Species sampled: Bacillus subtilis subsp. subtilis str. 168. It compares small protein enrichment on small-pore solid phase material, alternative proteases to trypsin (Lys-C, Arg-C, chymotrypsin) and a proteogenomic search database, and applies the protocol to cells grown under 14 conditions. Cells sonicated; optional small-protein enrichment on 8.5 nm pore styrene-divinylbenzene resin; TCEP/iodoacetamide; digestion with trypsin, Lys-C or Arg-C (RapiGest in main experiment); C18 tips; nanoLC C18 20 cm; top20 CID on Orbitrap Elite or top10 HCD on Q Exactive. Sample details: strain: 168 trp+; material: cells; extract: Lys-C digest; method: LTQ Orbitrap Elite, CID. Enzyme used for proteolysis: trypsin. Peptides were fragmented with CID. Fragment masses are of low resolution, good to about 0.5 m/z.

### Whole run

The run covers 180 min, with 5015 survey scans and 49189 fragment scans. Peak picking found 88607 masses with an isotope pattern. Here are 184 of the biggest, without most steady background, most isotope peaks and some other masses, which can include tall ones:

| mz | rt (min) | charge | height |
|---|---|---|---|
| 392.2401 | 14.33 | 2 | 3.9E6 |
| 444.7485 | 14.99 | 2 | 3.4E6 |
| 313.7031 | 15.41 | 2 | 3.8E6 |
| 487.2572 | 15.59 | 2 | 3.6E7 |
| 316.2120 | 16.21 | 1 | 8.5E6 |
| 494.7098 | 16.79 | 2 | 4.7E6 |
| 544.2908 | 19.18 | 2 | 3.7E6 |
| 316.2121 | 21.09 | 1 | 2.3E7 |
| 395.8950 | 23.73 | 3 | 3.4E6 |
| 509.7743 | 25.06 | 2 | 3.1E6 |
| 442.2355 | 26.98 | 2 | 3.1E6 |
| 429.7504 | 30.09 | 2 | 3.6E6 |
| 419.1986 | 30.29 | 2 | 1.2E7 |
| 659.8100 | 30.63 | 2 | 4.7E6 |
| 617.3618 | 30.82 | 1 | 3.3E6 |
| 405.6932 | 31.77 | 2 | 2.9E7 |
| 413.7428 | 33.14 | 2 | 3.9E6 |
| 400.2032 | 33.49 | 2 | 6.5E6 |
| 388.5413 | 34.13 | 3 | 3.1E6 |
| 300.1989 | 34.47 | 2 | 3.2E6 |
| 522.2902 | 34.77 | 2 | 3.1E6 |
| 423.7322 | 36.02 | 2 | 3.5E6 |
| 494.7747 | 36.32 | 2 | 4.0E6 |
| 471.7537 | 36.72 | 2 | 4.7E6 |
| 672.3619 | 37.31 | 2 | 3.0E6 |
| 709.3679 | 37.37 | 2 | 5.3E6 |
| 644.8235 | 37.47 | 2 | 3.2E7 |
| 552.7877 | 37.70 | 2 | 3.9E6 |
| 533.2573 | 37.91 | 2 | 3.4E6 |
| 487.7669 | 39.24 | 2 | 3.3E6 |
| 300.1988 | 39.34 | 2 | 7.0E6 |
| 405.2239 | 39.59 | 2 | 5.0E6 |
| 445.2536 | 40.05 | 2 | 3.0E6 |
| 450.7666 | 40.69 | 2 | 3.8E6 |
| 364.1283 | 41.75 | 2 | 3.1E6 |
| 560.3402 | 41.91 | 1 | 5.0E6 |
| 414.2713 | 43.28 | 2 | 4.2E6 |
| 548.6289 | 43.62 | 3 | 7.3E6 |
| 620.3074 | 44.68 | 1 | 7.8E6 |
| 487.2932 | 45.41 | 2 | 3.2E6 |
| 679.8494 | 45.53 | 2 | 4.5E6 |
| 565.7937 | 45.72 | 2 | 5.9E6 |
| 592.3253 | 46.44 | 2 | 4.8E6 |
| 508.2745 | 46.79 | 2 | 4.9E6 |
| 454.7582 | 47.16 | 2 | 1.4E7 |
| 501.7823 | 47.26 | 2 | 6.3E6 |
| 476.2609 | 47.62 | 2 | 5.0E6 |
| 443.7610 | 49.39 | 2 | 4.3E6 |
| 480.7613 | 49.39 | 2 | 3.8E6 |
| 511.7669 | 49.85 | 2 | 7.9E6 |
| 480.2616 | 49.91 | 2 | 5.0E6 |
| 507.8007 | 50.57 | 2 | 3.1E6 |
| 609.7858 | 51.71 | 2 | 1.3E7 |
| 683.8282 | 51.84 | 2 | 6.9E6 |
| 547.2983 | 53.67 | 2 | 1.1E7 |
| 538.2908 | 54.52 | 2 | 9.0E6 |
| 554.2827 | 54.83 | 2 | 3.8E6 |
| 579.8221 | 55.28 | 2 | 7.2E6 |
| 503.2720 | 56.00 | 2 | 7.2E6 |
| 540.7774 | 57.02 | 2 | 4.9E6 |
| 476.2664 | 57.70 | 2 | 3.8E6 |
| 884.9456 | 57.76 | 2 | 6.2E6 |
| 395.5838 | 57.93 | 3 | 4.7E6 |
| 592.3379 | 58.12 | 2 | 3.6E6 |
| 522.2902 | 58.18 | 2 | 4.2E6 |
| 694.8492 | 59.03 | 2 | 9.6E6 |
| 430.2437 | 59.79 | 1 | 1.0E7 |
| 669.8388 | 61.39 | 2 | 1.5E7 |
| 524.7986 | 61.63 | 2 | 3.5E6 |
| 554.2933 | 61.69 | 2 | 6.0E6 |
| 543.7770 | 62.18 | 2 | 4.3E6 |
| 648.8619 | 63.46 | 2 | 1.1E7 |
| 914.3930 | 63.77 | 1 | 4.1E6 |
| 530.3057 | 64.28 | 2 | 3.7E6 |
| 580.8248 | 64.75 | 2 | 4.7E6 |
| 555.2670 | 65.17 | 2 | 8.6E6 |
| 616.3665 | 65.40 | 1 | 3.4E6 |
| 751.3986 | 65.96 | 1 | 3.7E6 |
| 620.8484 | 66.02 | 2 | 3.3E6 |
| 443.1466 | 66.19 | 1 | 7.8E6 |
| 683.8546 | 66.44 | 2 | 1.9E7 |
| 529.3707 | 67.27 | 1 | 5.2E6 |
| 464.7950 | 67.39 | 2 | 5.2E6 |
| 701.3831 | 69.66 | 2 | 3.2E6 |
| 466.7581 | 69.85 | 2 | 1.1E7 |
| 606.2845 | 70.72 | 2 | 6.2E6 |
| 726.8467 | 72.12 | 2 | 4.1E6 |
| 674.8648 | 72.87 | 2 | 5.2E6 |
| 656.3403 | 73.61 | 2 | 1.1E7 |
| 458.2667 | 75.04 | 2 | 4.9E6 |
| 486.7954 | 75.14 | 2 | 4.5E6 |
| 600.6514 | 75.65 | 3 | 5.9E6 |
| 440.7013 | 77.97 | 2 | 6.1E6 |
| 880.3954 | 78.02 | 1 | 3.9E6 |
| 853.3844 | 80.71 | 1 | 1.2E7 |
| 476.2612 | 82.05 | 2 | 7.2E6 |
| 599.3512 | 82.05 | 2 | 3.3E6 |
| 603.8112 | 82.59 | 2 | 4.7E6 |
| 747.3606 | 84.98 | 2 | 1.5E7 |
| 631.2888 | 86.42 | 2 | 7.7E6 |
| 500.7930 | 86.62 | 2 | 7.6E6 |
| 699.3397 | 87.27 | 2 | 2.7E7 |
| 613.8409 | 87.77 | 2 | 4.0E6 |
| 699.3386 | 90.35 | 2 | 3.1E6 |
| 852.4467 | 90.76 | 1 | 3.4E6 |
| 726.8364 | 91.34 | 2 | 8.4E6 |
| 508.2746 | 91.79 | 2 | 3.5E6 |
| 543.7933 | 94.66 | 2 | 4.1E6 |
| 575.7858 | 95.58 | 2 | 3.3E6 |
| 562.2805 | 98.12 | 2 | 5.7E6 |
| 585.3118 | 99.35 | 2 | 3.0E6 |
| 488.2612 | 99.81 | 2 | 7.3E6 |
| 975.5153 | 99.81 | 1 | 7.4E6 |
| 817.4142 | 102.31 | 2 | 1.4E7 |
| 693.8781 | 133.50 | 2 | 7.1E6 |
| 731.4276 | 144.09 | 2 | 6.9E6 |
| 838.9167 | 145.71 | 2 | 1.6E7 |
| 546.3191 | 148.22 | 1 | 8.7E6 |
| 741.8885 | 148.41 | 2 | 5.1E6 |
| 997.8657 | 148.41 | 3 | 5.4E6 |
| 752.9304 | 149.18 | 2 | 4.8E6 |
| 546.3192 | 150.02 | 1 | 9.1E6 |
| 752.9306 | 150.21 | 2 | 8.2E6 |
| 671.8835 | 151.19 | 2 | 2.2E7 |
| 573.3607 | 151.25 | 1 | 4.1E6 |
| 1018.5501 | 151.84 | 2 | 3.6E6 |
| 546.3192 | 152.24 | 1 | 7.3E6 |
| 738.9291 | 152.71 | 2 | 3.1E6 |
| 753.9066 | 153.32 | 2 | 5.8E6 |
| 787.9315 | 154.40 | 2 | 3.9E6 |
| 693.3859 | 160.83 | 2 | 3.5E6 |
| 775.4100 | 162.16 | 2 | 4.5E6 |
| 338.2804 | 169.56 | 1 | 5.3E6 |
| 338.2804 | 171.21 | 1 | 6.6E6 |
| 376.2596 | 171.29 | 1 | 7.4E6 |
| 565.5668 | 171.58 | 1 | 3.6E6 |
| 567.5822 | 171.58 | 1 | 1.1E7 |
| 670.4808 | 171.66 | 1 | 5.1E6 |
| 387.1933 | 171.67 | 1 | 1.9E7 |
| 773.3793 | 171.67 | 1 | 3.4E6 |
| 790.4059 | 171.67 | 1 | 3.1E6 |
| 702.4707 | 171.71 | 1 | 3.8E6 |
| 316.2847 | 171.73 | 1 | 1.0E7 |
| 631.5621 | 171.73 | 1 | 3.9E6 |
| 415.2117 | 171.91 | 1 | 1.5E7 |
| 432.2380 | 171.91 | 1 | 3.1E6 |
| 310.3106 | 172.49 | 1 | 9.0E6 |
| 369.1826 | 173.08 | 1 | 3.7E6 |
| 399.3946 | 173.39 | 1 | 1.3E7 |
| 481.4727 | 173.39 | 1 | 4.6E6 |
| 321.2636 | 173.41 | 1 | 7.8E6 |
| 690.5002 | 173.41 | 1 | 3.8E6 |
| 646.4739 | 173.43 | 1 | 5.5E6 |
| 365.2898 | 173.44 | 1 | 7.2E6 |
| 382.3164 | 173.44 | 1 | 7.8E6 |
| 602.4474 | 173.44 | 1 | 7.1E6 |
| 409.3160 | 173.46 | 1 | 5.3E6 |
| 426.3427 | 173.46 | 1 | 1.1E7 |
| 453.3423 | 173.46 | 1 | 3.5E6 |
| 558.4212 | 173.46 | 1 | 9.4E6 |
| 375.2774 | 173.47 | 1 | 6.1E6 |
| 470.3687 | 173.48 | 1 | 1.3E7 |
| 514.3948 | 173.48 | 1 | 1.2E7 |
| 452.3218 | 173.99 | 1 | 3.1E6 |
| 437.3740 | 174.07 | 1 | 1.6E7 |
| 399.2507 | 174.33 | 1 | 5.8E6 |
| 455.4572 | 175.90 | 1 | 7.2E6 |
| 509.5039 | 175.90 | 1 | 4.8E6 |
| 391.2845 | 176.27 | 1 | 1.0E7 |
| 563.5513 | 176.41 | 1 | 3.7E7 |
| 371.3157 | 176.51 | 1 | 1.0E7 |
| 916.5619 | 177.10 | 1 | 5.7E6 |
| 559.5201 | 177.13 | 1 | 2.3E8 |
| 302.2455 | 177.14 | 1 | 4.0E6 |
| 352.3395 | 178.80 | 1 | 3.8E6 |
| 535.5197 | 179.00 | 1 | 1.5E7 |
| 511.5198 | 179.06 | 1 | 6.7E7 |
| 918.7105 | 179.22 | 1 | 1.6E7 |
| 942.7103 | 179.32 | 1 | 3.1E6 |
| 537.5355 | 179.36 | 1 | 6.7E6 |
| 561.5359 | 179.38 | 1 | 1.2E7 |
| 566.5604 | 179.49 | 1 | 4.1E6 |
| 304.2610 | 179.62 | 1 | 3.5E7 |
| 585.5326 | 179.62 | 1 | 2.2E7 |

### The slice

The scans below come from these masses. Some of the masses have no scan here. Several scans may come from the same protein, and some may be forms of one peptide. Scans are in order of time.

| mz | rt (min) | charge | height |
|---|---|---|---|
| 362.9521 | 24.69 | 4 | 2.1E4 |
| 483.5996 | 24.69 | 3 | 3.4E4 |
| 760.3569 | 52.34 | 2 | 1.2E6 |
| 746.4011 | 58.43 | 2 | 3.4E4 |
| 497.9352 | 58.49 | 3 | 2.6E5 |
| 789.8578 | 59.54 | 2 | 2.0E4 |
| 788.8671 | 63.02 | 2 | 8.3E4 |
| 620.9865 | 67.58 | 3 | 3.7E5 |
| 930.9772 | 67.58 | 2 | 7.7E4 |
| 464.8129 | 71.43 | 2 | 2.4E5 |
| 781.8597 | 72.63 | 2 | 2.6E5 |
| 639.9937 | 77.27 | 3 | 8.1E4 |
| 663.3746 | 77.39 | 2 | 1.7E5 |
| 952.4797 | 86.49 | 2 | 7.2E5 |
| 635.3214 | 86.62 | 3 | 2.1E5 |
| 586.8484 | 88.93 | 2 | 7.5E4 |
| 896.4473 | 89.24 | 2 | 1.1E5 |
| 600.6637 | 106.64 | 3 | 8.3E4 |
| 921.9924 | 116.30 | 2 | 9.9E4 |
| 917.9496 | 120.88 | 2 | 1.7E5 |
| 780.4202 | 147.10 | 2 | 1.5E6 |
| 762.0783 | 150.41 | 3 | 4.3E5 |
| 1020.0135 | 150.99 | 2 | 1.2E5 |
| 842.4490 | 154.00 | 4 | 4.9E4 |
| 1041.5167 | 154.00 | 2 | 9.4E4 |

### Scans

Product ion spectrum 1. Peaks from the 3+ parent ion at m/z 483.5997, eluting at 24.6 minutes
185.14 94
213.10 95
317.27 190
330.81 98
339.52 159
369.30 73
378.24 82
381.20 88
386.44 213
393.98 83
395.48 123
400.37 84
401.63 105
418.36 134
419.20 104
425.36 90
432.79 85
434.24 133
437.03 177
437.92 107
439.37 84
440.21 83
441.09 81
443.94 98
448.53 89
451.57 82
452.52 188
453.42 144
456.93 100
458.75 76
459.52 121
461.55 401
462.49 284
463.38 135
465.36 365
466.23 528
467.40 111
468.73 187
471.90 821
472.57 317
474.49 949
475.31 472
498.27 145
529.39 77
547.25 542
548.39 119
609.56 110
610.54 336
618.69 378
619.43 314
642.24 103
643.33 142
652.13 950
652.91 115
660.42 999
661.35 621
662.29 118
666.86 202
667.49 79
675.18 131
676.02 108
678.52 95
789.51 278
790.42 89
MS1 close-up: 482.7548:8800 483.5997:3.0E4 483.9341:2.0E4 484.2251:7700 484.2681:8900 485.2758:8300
Candidates, best first:
1. VIREYQIERDK	secure
Annotation: a2 or b3(2+) (185.14) | b2 (213.10) | y5(2+) (330.81) | b3 (369.30) | b6(2+) (395.48) | y3 (418.36) | b4 (498.27) | y4-H2O (529.39) | y4 (547.25) | y4 13C (548.39) | y9(2+) (618.69) | b10(2+) (652.13) | y5 (660.42) | b6 (789.51) | b6 13C (790.42)

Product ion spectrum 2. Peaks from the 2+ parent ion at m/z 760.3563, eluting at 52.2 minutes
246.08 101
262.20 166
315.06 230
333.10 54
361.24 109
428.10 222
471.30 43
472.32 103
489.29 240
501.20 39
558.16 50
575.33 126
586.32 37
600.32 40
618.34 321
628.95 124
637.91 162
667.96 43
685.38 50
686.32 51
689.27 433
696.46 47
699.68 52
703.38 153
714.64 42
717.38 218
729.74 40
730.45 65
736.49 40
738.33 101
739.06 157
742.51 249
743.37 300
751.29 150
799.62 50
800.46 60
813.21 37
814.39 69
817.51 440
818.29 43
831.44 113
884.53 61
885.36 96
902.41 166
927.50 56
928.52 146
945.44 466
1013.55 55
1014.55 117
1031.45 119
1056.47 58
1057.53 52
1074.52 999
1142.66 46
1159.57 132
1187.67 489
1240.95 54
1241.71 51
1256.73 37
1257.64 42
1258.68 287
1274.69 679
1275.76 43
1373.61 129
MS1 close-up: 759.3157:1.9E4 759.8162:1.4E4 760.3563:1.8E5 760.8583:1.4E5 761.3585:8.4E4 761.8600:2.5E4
Candidates, best first:
1. NMSIEQQAEQVDK	secure
Annotation: b2 (246.08) | y2 (262.20) | b3-H2O (315.06) | b3 (333.10) | y3 (361.24) | y4-H2O (471.30) | y4-NH3 (472.32) | y4 (489.29) | b5-NH3 (558.16) | b5 (575.33) | y5-H2O (600.32) | y5 (618.34) | y11-H2O(2+) (628.95) | y11(2+) (637.91) | b6-H2O (685.38) | b6-NH3 (686.32) | y6 (689.27) | b6 (703.38) | precursor-H2O(2+) (751.29) | y7-NH3 (800.46) | b7-NH3 (814.39) | y7 (817.51) | b7 (831.44) | b8-H2O (884.53) | b8-NH3 (885.36) | b8 (902.41) | y8-H2O (927.50) | y8-NH3 (928.52) | y8 (945.44) | b9-H2O (1013.55) | b9-NH3 (1014.55) | b9 (1031.45) | y9-H2O (1056.47) | y9 (1074.52) | b10-NH3 (1142.66) | b10 (1159.57) | y10 (1187.67) | y11-H2O (1256.73) | y11-NH3 (1257.64) | b11 (1258.68) | y11 (1274.69) | y11 13C (1275.76) | b12 (1373.61)

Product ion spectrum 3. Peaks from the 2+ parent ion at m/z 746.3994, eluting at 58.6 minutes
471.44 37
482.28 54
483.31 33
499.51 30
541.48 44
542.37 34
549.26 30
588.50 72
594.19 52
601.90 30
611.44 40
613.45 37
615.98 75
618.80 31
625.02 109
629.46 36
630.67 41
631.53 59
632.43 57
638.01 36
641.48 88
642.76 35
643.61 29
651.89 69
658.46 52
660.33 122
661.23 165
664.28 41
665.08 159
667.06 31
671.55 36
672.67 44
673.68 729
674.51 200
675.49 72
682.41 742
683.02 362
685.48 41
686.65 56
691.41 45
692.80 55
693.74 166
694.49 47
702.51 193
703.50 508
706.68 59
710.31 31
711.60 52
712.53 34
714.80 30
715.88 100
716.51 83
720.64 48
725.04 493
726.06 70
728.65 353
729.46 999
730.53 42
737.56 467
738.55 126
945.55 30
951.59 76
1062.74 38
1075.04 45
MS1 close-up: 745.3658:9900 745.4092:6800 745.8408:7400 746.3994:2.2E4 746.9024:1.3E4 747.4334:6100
Candidates, best first:
1. [+43.0058]-VIREYQIERDK	probable
Annotation: y5 (660.33) | b10(2+) (673.68) | precursor-H2O(2+) (737.56) | b7 (945.55) | y7 (951.59)

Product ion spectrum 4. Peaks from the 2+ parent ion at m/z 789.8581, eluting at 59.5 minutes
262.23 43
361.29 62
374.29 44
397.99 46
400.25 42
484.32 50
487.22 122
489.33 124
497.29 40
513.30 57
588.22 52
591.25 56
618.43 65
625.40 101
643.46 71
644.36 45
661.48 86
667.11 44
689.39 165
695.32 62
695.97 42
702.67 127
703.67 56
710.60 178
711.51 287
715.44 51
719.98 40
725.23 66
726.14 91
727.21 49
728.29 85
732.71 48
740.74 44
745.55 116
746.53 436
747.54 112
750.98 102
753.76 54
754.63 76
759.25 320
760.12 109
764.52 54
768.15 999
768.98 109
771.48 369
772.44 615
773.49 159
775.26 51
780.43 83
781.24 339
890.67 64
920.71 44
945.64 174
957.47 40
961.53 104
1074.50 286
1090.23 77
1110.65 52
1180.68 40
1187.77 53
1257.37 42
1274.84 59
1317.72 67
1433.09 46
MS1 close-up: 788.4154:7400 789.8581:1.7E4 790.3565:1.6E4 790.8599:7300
Compared with scan 2, this peptide measures about 59.00 Da heavier. The peaks in common include scan 2's y3, y4, y5, y6, y8, y9, y10 and y11. Shifted by that mass: scan 2's b8 to 961.53, b11 to 1317.72.
Candidates, best first:
1. [+43.0058]-NM[+15.9949]SIEQQAEQVDK	probable
Annotation: y2 (262.23) | y3 (361.29) | b3-H2O (374.29) | b4-H2O (487.22) | y4 (489.33) | y5 (618.43) | y6 (689.39) | y12-H2O(2+) (702.67) | y12(2+) (711.51) | precursor-H2O(2+) (781.24) | y8 (945.64) | b8 (961.53) | y9 (1074.50) | y10 (1187.77) | y11 (1274.84) | b11 (1317.72)

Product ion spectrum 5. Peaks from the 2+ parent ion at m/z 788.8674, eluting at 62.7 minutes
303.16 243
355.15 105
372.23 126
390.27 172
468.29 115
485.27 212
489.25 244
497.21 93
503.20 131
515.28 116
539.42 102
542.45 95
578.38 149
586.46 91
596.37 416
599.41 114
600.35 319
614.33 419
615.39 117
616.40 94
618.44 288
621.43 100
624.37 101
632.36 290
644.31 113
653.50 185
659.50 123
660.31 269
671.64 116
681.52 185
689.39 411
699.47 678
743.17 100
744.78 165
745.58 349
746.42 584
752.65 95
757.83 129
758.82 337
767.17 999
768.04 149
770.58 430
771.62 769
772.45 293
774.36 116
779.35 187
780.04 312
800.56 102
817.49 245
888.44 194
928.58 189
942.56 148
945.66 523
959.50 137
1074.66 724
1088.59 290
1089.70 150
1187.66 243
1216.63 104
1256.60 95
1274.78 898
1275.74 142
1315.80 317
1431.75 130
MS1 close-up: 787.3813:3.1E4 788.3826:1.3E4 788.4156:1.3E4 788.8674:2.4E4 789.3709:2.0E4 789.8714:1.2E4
Compared with scan 2, the neutral mass is about 57.02 Da heavier. Shared peaks include scan 2's y4, y5, y6, y7, y8, y9, y10 and y11. Moved by the same mass: scan 2's b2 to 303.16, b3 to 390.27, b5 to 632.36, b7 to 888.44, b8 to 959.50.
Candidates, best first:
1. [+57.0215]-NMSIEQQAEQVDK	favoured
Annotation: b2 (303.16) | b3-H2O (372.23) | b3 (390.27) | b4-H2O (485.27) | y4 (489.25) | b4 (503.20) | b5-H2O (614.33) | y5 (618.44) | b5 (632.36) | y6 (689.39) | precursor-H2O(2+) (780.04) | y7 (817.49) | b7 (888.44) | y8-NH3 (928.58) | b8-NH3 (942.56) | y8 (945.66) | b8 (959.50) | y9 (1074.66) | b9 (1088.59) | b9 13C (1089.70) | y10 (1187.66) | b10 (1216.63) | y11 (1274.78) | y11 13C (1275.74) | b11 (1315.80)

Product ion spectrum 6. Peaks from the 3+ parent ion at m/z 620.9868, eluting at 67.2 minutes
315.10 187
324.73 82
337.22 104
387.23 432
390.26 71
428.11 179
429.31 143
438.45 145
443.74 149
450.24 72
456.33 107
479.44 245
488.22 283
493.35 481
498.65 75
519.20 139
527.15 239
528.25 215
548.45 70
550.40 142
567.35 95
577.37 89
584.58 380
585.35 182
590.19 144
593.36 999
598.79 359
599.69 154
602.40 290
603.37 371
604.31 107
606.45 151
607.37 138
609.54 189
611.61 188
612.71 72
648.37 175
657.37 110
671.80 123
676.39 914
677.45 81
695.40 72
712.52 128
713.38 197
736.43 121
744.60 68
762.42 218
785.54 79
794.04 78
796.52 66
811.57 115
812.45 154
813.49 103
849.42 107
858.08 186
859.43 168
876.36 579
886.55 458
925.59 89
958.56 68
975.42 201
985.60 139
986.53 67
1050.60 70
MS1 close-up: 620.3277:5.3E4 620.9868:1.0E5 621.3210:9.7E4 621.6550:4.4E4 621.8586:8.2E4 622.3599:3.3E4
Candidates, best first:
1. YRISGVPIVNNEEDQK	secure
Annotation: y5(2+) (324.73) | b7(2+) (387.23) | y3 (390.26) | b8(2+) (443.74) | y8(2+) (488.22) | b9(2+) (493.35) | y4 (519.20) | b10(2+) (550.40) | b5 (577.37) | y10(2+) (593.36) | y5 or a6 (648.37) | b12(2+) or y12(2+) (671.80) | b6 (676.39) | b6 13C (677.45) | b13(2+) (736.43) | y6 (762.42) | b14(2+) (794.04) | b15(2+) (858.08) | y7 (876.36) | b8 (886.55) | y8 (975.42) | b9 (985.60) | b9 13C (986.53)

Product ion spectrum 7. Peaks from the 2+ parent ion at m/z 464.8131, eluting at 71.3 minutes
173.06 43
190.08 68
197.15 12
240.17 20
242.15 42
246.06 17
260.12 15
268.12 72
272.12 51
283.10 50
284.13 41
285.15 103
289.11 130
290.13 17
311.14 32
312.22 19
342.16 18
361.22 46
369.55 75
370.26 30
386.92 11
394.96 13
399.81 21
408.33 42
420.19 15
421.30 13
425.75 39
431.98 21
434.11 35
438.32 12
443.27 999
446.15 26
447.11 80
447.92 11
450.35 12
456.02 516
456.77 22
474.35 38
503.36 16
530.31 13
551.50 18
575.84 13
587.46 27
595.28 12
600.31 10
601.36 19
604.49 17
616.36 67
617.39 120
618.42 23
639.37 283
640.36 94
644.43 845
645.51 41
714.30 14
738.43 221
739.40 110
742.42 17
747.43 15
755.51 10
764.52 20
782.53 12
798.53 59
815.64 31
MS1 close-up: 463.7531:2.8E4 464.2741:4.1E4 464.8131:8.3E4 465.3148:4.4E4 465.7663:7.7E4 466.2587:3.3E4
Candidates, best first:
1. LK[+43.0058]GLITIK	favoured
2. [+43.0058]-LKGLITIK	outside chance
Annotation for the first candidate: y2-H2O (242.15) | b2-NH3 (268.12) | b2 (285.15) | y3 (361.22) | y7(2+) (408.33) | precursor-H2O(2+) (456.02) | y4 (474.35) | y5 (587.46) | y6 (644.43) | y6 13C (645.51) | b7-H2O (764.52) | y7-NH3 (798.53) | y7 (815.64)

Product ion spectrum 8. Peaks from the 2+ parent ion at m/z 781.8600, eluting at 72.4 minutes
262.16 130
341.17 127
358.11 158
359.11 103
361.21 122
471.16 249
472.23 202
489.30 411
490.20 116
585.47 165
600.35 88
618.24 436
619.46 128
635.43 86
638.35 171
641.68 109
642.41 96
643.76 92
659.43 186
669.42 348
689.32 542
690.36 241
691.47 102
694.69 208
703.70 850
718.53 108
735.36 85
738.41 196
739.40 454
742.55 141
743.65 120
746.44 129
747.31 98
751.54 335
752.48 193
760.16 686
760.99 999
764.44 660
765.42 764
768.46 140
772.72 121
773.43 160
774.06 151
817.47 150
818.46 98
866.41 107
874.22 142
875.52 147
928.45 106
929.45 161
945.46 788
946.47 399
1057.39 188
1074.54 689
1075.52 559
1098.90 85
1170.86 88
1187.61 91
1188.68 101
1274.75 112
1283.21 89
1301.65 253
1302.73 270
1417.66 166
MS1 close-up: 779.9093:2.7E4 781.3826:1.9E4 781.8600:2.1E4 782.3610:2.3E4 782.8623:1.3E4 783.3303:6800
Compared with scan 4, this peptide measures about 16.00 Da lighter. Recurring here: scan 4's y2, y3, y4, y6, y8, y9, y10 and y11. Shifted by that mass, divided by the ion's charge: scan 4's b11 to 1301.65, y12(2+) to 703.70.
Candidates, best first:
1. [+43.0058]-NMSIEQQAEQVDK	favoured
Annotation: y2 (262.16) | b3-H2O (358.11) | y3 (361.21) | b4-H2O (471.16) | y4 (489.30) | y4 13C (490.20) | y5-H2O or b5-H2O (600.35) | b5 or y5 (618.24) | y6 (689.32) | y6 13C (690.36) | y12(2+) (703.70) | b6 (746.44) | y7 (817.47) | y7 13C (818.46) | b8-NH3 or y8-NH3 (928.45) | y8 (945.46) | y8 13C (946.47) | y9 (1074.54) | y9 13C (1075.52) | y10 (1187.61) | y11 (1274.75) | b11 (1301.65)

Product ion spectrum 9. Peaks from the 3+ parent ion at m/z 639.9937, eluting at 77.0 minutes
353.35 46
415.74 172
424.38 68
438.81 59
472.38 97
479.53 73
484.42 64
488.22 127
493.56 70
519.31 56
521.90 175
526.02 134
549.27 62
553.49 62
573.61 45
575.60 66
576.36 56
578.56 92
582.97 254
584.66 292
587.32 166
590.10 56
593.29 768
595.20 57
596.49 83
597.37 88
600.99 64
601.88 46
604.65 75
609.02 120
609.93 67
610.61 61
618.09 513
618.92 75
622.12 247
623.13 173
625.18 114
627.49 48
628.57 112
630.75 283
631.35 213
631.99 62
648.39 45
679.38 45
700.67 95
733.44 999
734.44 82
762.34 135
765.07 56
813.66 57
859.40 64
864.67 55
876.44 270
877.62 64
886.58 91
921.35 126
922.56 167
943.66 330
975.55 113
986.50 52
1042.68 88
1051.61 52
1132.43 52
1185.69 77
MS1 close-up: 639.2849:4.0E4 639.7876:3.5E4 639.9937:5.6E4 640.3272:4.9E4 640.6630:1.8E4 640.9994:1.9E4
Candidates, best first:
1. [+57.0215]-YRISGVPIVNNEEDQK	uncertain
Annotation: b7(2+) (415.74) | y7(2+) (438.81) | b8(2+) or b3-H2O (472.38) | y8(2+) (488.22) | y4 (519.31) | b9(2+) (521.90) | y10(2+) (593.29) | y5-NH3 (631.35) | y5 (648.39) | b12(2+) (700.67) | b6 (733.44) | b6 13C (734.44) | y6 (762.34) | b13(2+) (765.07) | y7-NH3 (859.40) | y7 (876.44) | y7 13C (877.62) | b15(2+) (886.58) | b8 (943.66) | y8 (975.55) | b9 (1042.68) | y10 (1185.69)

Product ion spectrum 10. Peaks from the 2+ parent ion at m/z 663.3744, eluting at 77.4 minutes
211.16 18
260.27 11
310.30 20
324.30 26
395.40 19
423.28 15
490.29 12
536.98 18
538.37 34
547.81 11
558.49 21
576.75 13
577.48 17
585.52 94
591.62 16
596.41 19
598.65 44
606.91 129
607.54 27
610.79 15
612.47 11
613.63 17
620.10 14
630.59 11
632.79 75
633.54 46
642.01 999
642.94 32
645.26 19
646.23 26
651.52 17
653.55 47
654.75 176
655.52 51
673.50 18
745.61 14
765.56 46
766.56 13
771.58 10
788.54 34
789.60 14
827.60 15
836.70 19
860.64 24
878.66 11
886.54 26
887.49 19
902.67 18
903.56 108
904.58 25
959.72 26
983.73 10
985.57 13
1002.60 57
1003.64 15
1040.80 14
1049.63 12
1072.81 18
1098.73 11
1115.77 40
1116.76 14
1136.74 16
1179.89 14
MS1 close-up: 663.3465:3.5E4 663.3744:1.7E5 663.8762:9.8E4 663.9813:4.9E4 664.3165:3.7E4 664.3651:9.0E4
Candidates, best first:
1. LPLVDDQNK[+43.0058]LK	probable
Annotation: b3 (324.30) | b5 (538.37) | y9(2+) (558.49) | y10(2+) (606.91) | b6 (653.55) | precursor-H2O(2+) (654.75) | y6 (788.54) | y6 13C (789.60) | y7-NH3 (886.54) | y7-NH3 13C (887.49) | y7 (903.56) | y7 13C (904.58) | y8 (1002.60) | y8 13C (1003.64) | y9 (1115.77) | y9 13C (1116.76)

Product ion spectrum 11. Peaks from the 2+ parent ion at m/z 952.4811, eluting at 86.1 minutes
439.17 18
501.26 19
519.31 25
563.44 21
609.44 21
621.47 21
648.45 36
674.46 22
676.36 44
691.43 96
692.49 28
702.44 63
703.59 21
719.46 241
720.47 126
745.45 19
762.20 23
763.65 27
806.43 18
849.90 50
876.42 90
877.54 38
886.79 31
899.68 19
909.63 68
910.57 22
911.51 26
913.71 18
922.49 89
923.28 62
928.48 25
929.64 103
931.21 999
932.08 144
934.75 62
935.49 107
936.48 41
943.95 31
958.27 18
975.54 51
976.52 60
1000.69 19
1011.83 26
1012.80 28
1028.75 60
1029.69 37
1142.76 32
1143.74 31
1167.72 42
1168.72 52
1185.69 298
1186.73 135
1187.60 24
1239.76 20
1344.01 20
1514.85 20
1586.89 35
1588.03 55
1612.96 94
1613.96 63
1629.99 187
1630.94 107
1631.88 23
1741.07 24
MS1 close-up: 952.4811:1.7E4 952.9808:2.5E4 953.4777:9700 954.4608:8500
Against scan 6, the neutral mass is about 43.01 Da heavier. Recurring here: that scan's y4, y7 and y8. Shifted by that mass: that scan's b6 to 719.46, b8 to 929.64, b9 to 1028.75.
Candidates, best first:
1. [+43.0058]-YRISGVPIVNNEEDQK	favoured
Annotation: y4 (519.31) | b4 (563.44) | y5 (648.45) | a6 (691.43) | b6-NH3 (702.44) | b6-NH3 13C (703.59) | b6 (719.46) | b6 13C (720.47) | y7 (876.42) | y7 13C (877.54) | b8 (929.64) | y8 (975.54) | b9 (1028.75) | b9 13C (1029.69) | b10 (1142.76) | y10-H2O (1167.72) | y10-NH3 (1168.72) | y10 (1185.69) | y10 13C (1186.73) | b11-NH3 (1239.76) | b13 (1514.85) | b14-NH3 (1612.96) | b14-NH3 13C (1613.96) | b14 (1629.99) | b14 13C (1630.94)

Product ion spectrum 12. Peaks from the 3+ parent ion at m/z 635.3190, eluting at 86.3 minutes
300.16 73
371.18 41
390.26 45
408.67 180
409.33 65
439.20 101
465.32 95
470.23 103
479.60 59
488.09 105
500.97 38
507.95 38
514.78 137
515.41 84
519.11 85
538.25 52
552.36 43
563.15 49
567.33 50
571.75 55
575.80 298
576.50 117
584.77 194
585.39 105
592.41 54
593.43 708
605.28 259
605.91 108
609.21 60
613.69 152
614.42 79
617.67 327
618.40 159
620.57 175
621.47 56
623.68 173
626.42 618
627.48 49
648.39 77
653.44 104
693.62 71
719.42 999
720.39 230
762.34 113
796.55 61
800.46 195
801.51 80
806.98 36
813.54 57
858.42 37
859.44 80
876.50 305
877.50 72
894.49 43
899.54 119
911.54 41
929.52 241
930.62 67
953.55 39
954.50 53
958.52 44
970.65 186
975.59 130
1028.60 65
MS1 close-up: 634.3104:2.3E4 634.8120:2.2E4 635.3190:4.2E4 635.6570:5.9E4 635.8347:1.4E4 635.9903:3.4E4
Compared with scan 6, the neutral mass is about 43.00 Da heavier. Shared peaks include that scan's y3, y4, y6, y7, y8 and y10(2+). Moved by the same mass, divided by the ion's charge: that scan's b6 to 719.42, b8 to 929.52, b8(2+) to 465.32, b9 to 1028.60, b9(2+) to 514.78.
Candidates, best first:
1. [+43.0058]-YRISGVPIVNNEEDQK	favoured
Annotation: y3 (390.26) | b8(2+) (465.32) | b9(2+) (514.78) | y4 (519.11) | y10(2+) (593.43) | y5 (648.39) | b12(2+) (693.62) | b6 (719.42) | b6 13C (720.39) | y6 (762.34) | y7-H2O (858.42) | y7-NH3 (859.44) | y7 (876.50) | y7 13C (877.50) | b8-H2O (911.54) | b8 (929.52) | b8 13C (930.62) | y8 (975.59) | b9 (1028.60)

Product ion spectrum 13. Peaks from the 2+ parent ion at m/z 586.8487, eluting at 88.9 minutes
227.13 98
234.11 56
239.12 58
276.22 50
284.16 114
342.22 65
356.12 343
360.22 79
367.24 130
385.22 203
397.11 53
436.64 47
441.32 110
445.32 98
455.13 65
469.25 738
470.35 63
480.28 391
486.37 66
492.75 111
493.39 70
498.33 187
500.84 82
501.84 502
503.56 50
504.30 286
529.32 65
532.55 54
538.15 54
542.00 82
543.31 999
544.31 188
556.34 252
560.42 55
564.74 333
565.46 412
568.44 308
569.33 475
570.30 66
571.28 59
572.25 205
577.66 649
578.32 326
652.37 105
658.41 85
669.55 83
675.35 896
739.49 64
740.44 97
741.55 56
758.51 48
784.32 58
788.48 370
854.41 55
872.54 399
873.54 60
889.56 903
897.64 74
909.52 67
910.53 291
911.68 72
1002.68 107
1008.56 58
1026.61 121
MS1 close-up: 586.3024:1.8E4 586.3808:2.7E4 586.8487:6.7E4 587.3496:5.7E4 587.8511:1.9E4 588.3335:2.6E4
Candidates, best first:
1. GLITIK[+43.0058]DIEK	probable
Annotation: y2 (276.22) | b3 (284.16) | b4-H2O (367.24) | b4 (385.22) | y7(2+) (445.32) | b5 (498.33) | y8(2+) (501.84) | y4 (504.30) | precursor-H2O(2+) (577.66) | b6-NH3 (652.37) | y5-NH3 (658.41) | b6 (669.55) | y5 (675.35) | b7 (784.32) | y6 (788.48) | y7 (889.56) | b8 (897.64) | y8 (1002.68) | b9-H2O (1008.56) | b9 (1026.61)

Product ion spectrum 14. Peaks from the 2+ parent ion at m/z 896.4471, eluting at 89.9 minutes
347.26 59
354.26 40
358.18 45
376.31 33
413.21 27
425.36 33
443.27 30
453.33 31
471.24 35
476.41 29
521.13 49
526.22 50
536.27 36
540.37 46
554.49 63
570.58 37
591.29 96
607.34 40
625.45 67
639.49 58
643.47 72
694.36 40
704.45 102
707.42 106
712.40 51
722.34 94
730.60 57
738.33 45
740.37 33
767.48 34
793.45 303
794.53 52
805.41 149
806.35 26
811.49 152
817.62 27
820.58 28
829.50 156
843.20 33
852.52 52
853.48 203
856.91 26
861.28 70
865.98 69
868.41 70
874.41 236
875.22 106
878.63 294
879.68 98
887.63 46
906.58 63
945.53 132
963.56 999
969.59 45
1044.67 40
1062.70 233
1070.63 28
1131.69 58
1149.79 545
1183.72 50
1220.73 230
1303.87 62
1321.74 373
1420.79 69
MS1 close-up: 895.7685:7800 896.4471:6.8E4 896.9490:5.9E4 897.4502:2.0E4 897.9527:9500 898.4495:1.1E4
Candidates, best first:
1. EELVTASVGTTLDEAEK	secure
Annotation: y3 (347.26) | b3-H2O (354.26) | a4 (443.27) | b4-H2O (453.33) | b4 (471.24) | y4 (476.41) | b5-H2O (554.49) | y5 (591.29) | b6-H2O (625.45) | b6 (643.47) | y6 (704.45) | b7-H2O (712.40) | y15(2+) (767.48) | y7 (805.41) | y7 13C (806.35) | b8-H2O (811.49) | b8 (829.50) | precursor-H2O(2+) (887.63) | y8 (906.58) | y9-H2O (945.53) | y9 (963.56) | b10-H2O (969.59) | y10-H2O (1044.67) | y10 (1062.70) | b11-H2O (1070.63) | y11-H2O (1131.69) | y11 (1149.79) | b12-H2O (1183.72) | y12 (1220.73) | y13 (1321.74) | y14 (1420.79)

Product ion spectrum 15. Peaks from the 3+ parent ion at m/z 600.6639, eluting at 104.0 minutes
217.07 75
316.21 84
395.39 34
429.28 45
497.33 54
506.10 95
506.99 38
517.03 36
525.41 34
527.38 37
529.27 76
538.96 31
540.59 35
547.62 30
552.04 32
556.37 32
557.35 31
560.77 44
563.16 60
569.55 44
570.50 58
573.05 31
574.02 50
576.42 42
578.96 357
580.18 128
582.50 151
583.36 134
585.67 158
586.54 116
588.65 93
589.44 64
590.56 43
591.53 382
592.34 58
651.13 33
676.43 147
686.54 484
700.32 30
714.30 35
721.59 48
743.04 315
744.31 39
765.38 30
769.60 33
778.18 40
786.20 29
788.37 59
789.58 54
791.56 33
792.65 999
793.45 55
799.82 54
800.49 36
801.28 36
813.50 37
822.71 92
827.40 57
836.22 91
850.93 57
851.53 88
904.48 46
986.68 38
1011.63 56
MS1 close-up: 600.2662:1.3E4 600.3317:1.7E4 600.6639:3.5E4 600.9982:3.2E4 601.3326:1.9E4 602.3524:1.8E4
Candidates, best first:
1. SEVLPRDVDLSVELTK	secure
Annotation: b2 (217.07) | b3 (316.21) | b4 (429.28) | b9(2+) (506.10) | y6 (676.43) | y12(2+) (686.54) | y13(2+) (743.04) | y14(2+) (792.65) | y8 (904.48) | b9 (1011.63)

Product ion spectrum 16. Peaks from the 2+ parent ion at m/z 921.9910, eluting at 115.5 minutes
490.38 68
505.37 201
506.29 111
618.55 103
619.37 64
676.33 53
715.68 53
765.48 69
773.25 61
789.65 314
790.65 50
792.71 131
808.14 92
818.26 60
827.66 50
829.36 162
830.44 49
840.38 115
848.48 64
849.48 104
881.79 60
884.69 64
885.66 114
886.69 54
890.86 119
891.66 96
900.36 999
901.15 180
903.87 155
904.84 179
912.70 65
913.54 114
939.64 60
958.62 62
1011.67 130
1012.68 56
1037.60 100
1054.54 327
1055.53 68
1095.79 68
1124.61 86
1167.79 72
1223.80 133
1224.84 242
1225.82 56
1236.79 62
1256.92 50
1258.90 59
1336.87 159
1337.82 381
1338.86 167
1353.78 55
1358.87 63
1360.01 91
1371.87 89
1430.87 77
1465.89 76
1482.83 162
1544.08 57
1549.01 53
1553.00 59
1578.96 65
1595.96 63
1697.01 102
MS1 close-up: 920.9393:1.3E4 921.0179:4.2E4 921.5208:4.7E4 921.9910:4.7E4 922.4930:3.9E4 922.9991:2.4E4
Relative to scan 15, the neutral mass is about 43.00 Da heavier. The peaks in common include that scan's y6, y8 and y14(2+). Shifted by that mass: scan 15's b9 to 1054.54.
Candidates, best first:
1. [+43.0058]-SEVLPRDVDLSVELTK	favoured
Annotation: y4 (490.38) | y6 (676.33) | y7 (789.65) | y7 13C (790.65) | y14(2+) (792.71) | b7 (840.38) | y8 (904.84) | b8 (939.64) | b9-NH3 (1037.60) | b9 (1054.54) | b9 13C (1055.53) | b10 (1167.79) | b11-H2O (1236.79) | y11-H2O (1256.92) | b12-NH3 (1336.87) | y12 (1371.87) | b13-NH3 (1465.89) | b13 (1482.83) | b14-NH3 (1578.96) | b14 (1595.96) | b15 (1697.01)

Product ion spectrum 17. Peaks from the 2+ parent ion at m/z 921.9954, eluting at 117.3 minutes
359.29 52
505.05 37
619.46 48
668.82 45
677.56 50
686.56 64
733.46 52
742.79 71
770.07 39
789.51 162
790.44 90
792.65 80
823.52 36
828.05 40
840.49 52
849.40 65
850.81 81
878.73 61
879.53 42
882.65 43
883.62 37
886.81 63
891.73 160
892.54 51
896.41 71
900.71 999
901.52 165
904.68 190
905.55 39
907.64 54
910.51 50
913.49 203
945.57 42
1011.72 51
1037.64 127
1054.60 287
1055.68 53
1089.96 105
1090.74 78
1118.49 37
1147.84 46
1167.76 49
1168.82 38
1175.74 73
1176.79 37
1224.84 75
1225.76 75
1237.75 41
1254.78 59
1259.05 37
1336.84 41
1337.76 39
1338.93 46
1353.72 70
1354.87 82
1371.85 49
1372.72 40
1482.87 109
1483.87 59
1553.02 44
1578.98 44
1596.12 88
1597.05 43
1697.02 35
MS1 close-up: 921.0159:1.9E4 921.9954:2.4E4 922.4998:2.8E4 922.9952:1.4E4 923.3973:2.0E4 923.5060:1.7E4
Compared with scan 15, this peptide measures about 43.01 Da heavier. The peaks in common include that scan's y8, y12(2+) and y14(2+). Shifted by that mass: scan 15's b3 to 359.29, b9 to 1054.60.
Candidates, best first:
1. [+43.0058]-SEVLPRDVDLSVELTK	favoured
Annotation: b3 (359.29) | y12(2+) (686.56) | y7 (789.51) | y7 13C (790.44) | y14(2+) (792.65) | b7-NH3 (823.52) | b7 (840.49) | y8 (904.68) | y8 13C (905.55) | b9-NH3 (1037.64) | b9 (1054.60) | b9 13C (1055.68) | b10 (1167.76) | b10 13C (1168.82) | b11-NH3 (1237.75) | b11 (1254.78) | b12-NH3 (1336.84) | b12-NH3 13C (1337.76) | y12-NH3 (1354.87) | y12 (1371.85) | y12 13C (1372.72) | b13 (1482.87) | b13 13C (1483.87) | b14-NH3 (1578.98) | b14 (1596.12) | b14 13C (1597.05) | b15 (1697.02)

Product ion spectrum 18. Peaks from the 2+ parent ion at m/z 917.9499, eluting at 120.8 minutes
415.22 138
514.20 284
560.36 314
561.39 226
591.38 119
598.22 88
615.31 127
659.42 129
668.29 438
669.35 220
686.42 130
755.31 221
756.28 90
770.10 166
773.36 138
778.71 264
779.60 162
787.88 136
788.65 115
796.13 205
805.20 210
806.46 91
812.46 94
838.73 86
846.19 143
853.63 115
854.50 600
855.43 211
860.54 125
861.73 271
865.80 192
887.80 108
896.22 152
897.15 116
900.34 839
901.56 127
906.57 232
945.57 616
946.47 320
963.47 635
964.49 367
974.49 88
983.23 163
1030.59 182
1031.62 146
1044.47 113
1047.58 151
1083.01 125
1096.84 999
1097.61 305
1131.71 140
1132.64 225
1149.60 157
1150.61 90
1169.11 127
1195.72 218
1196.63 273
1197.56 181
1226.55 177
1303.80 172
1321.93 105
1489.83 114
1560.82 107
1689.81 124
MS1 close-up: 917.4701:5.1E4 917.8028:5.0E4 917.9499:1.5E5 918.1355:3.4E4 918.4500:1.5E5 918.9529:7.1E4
Against scan 14, this peptide measures about 43.01 Da heavier. The peaks in common include that scan's y5, y7, y8, y9 and y11. Shifted by that mass: scan 14's b4 to 514.20, b6 to 686.42.
Candidates, best first:
1. [+43.0058]-EELVTASVGTTLDEAEK	probable
Annotation: b3 (415.22) | b4 (514.20) | y5 (591.38) | b5 (615.31) | b6-H2O (668.29) | b6-H2O 13C (669.35) | b6 (686.42) | b7-H2O (755.31) | b7-H2O 13C (756.28) | b7 (773.36) | y7 (805.20) | b8-H2O (854.50) | b8-H2O 13C (855.43) | y8 (906.57) | y9 (963.47) | y9 13C (964.49) | b10 (1030.59) | b10 13C (1031.62) | y10-H2O (1044.47) | y11 (1149.60) | y11 13C (1150.61) | b12-H2O (1226.55)

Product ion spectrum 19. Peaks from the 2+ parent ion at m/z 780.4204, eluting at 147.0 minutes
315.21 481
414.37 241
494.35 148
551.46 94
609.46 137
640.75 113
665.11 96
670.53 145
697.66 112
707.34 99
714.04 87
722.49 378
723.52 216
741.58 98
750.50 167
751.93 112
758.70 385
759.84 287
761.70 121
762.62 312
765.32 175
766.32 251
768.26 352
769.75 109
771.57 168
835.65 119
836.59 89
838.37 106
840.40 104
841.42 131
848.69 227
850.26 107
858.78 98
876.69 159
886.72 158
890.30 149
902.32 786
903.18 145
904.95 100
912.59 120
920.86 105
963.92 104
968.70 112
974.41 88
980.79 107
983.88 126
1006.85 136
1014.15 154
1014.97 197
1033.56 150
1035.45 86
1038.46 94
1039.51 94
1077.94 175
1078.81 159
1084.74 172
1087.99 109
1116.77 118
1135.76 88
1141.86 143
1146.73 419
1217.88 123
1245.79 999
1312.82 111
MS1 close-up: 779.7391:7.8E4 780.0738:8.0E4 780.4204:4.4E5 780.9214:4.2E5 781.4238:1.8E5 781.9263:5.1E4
Candidates, best first:
1. [+43.0058]-EGLTFDDVLLVPAK	uncertain
Annotation: y3 or a3 (315.21) | y4 (414.37) | y11(2+) (609.46) | y6 (640.75) | precursor-H2O(2+) (771.57) | b9 (1033.56) | y10 (1116.77) | b10 (1146.73) | y11 (1217.88) | b11 (1245.79) | y12-H2O (1312.82)

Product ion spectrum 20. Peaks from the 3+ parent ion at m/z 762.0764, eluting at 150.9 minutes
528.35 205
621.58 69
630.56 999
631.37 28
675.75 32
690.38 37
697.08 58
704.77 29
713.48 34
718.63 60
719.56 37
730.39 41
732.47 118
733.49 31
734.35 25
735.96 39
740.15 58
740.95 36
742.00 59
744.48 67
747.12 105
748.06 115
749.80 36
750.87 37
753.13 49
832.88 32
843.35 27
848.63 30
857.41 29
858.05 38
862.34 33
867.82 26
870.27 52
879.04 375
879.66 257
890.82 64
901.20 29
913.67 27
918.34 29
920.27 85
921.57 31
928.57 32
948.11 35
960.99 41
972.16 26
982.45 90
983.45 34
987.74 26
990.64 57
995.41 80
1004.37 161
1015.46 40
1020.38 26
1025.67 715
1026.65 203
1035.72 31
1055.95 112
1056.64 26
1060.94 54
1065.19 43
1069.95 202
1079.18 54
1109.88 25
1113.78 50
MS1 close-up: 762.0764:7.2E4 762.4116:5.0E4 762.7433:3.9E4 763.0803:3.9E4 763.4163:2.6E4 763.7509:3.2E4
Candidates, best first:
1. [+43.0058]-LVGIITNRDLRFISDYSMK	probable
Annotation: y4 (528.35) | y10(2+) (630.56) | y6 (730.39) | b15(2+) (879.04) | y8 (990.64) | b17(2+) (1004.37) | b9 (1025.67) | b9 13C (1026.65) | b18(2+) (1069.95)

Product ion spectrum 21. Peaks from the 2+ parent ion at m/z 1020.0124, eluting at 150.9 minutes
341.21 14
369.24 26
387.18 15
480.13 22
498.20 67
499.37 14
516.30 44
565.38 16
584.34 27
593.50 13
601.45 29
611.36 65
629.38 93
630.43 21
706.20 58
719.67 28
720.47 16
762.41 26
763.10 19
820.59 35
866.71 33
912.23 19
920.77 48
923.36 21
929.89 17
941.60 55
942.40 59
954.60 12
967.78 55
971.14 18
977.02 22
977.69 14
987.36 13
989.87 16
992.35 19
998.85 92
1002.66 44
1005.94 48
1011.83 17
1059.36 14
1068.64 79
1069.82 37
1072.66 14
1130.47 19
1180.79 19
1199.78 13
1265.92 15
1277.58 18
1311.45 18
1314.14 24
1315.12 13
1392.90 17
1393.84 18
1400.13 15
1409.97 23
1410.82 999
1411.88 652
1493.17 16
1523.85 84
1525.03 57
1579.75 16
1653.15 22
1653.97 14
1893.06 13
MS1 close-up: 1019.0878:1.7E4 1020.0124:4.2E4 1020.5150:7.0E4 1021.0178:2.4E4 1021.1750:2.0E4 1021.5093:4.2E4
Candidates, best first:
1. ESGLEIPNMTTFMQSLIK	secure
Annotation: b4-H2O (369.24) | b5-H2O (498.20) | b5-H2O 13C (499.37) | b5 (516.30) | a6 (601.45) | b6-H2O (611.36) | b6 (629.38) | b6 13C (630.43) | y12(2+) (706.20) | y6 (719.67) | y6 13C (720.47) | y13(2+) (762.41) | y7 (866.71) | y8 (967.78) | y9 (1068.64) | y9 13C (1069.82) | y12 (1410.82) | y12 13C (1411.88) | y13 (1523.85) | y13 13C (1525.03) | b14 (1579.75)

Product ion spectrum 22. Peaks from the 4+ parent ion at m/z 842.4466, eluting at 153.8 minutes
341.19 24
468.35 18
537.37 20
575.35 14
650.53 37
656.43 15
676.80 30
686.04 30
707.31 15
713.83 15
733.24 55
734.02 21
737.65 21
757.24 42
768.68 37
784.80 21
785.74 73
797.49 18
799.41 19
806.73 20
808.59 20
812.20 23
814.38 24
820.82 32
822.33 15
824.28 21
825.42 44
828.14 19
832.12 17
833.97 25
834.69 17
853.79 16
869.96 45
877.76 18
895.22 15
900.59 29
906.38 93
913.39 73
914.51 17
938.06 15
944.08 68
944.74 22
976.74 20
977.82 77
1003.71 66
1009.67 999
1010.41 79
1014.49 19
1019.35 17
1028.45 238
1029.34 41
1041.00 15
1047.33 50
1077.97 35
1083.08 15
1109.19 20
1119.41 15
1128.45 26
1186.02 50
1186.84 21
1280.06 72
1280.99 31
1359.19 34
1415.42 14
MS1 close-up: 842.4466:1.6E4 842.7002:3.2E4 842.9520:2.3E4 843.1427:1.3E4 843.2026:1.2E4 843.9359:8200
Candidates, best first:
1. LNIPVISAGMDTVTESAMAIAMARQ[+0.9840]GGLGIIHK	favoured
Annotation: b3 (341.19) | b5 (537.37) | b6 (650.53) | y17(2+) (869.96) | y9-NH3 or y27(3+) (906.38) | y18(2+) (913.39) | y30(3+) (1009.67) | y20(2+) (1028.45) | y21(2+) (1077.97) | y23(2+) (1186.02) | y25(2+) (1280.06) | y27(2+) (1359.19)

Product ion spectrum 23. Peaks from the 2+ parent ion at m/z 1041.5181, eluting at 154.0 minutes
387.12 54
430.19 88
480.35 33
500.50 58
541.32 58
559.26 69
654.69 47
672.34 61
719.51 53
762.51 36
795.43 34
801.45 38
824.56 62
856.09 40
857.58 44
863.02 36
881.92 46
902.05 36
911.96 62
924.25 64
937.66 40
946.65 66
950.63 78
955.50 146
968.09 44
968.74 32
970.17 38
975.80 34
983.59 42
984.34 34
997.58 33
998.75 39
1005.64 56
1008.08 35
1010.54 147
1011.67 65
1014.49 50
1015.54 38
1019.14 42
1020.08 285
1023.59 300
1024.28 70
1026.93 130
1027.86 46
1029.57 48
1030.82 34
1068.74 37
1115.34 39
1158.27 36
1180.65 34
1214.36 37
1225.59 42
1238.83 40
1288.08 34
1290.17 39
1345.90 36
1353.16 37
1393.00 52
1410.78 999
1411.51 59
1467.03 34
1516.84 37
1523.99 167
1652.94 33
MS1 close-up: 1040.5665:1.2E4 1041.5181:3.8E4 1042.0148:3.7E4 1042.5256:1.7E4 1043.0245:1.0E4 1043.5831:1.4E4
Candidates, best first:
1. [+43.0058]-ESGLEIPNMTTFMQSLIK	uncertain
Annotation: b4 (430.19) | b5-H2O (541.32) | b5 (559.26) | b6 (672.34) | y6 (719.51) | y13(2+) (762.51) | y8-NH3 (950.63) | y17(2+) (955.50) | b9 (1014.49) | b9 13C (1015.54) | y9 (1068.74) | y12 (1410.78) | y13 (1523.99) | y14 (1652.94)

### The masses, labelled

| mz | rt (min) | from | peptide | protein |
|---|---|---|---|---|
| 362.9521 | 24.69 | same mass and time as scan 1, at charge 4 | VIREYQIERDK | rok |
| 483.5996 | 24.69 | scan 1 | VIREYQIERDK | rok |
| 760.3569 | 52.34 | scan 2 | NMSIEQQAEQVDK | guaB |
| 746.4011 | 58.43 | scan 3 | [+43.0058]-VIREYQIERDK | rok |
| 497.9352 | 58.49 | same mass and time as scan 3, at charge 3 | [+43.0058]-VIREYQIERDK | rok |
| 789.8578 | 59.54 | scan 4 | [+43.0058]-NM[+15.9949]SIEQQAEQVDK | guaB |
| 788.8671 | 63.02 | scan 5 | [+57.0215]-NMSIEQQAEQVDK (uncertain) | guaB, if the peptide is right |
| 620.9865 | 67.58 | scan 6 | YRISGVPIVNNEEDQK | guaB |
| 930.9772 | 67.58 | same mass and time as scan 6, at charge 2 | YRISGVPIVNNEEDQK | guaB |
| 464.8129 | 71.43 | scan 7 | LK[+43.0058]GLITIK (site uncertain) | guaB |
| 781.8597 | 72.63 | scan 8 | [+43.0058]-NMSIEQQAEQVDK (uncertain) | guaB, if the peptide is right |
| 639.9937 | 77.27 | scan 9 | [+57.0215]-YRISGVPIVNNEEDQK (only a guess) | guaB, if the peptide is right |
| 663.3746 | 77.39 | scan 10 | LPLVDDQNK[+43.0058]LK | guaB |
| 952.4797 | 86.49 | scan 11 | [+43.0058]-YRISGVPIVNNEEDQK (uncertain) | guaB, if the peptide is right |
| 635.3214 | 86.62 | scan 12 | [+43.0058]-YRISGVPIVNNEEDQK (uncertain) | guaB, if the peptide is right |
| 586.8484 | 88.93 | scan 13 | GLITIK[+43.0058]DIEK | guaB |
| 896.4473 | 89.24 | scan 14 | EELVTASVGTTLDEAEK | guaB |
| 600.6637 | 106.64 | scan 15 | SEVLPRDVDLSVELTK | guaB |
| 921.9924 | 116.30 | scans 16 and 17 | [+43.0058]-SEVLPRDVDLSVELTK (uncertain) | guaB, if the peptide is right |
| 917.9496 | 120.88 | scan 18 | [+43.0058]-EELVTASVGTTLDEAEK | guaB |
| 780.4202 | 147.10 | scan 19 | [+43.0058]-EGLTFDDVLLVPAK (only a guess) | guaB, if the peptide is right |
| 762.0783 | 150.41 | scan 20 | [+43.0058]-LVGIITNRDLRFISDYSMK | guaB |
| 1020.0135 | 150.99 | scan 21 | ESGLEIPNMTTFMQSLIK | rok |
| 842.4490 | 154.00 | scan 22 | LNIPVISAGMDTVTESAMAIAMARQ[+0.9840]GGLGIIHK (uncertain) | guaB, if the peptide is right |
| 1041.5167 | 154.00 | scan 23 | [+43.0058]-ESGLEIPNMTTFMQSLIK (only a guess) | rok, if the peptide is right |

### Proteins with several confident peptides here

- Scans 1, 3 and 21: 2 peptides of Repressor Rok (rok, O34857). These scans cover residues 22-32 and 147-164 of its 191 residues. Scan 23 may belong here too.
- Scans 2, 4, 6, 7, 10, 13, 14, 15, 18 and 20: 8 peptides of Inosine-5'-monophosphate dehydrogenase (guaB, P21879). These scans cover residues 23-38, 75-87, 118-152, 160-176 and 186-206 of its 488 residues. Scans 5, 8, 9, 11, 12, 16, 17, 19 and 22 may belong here too.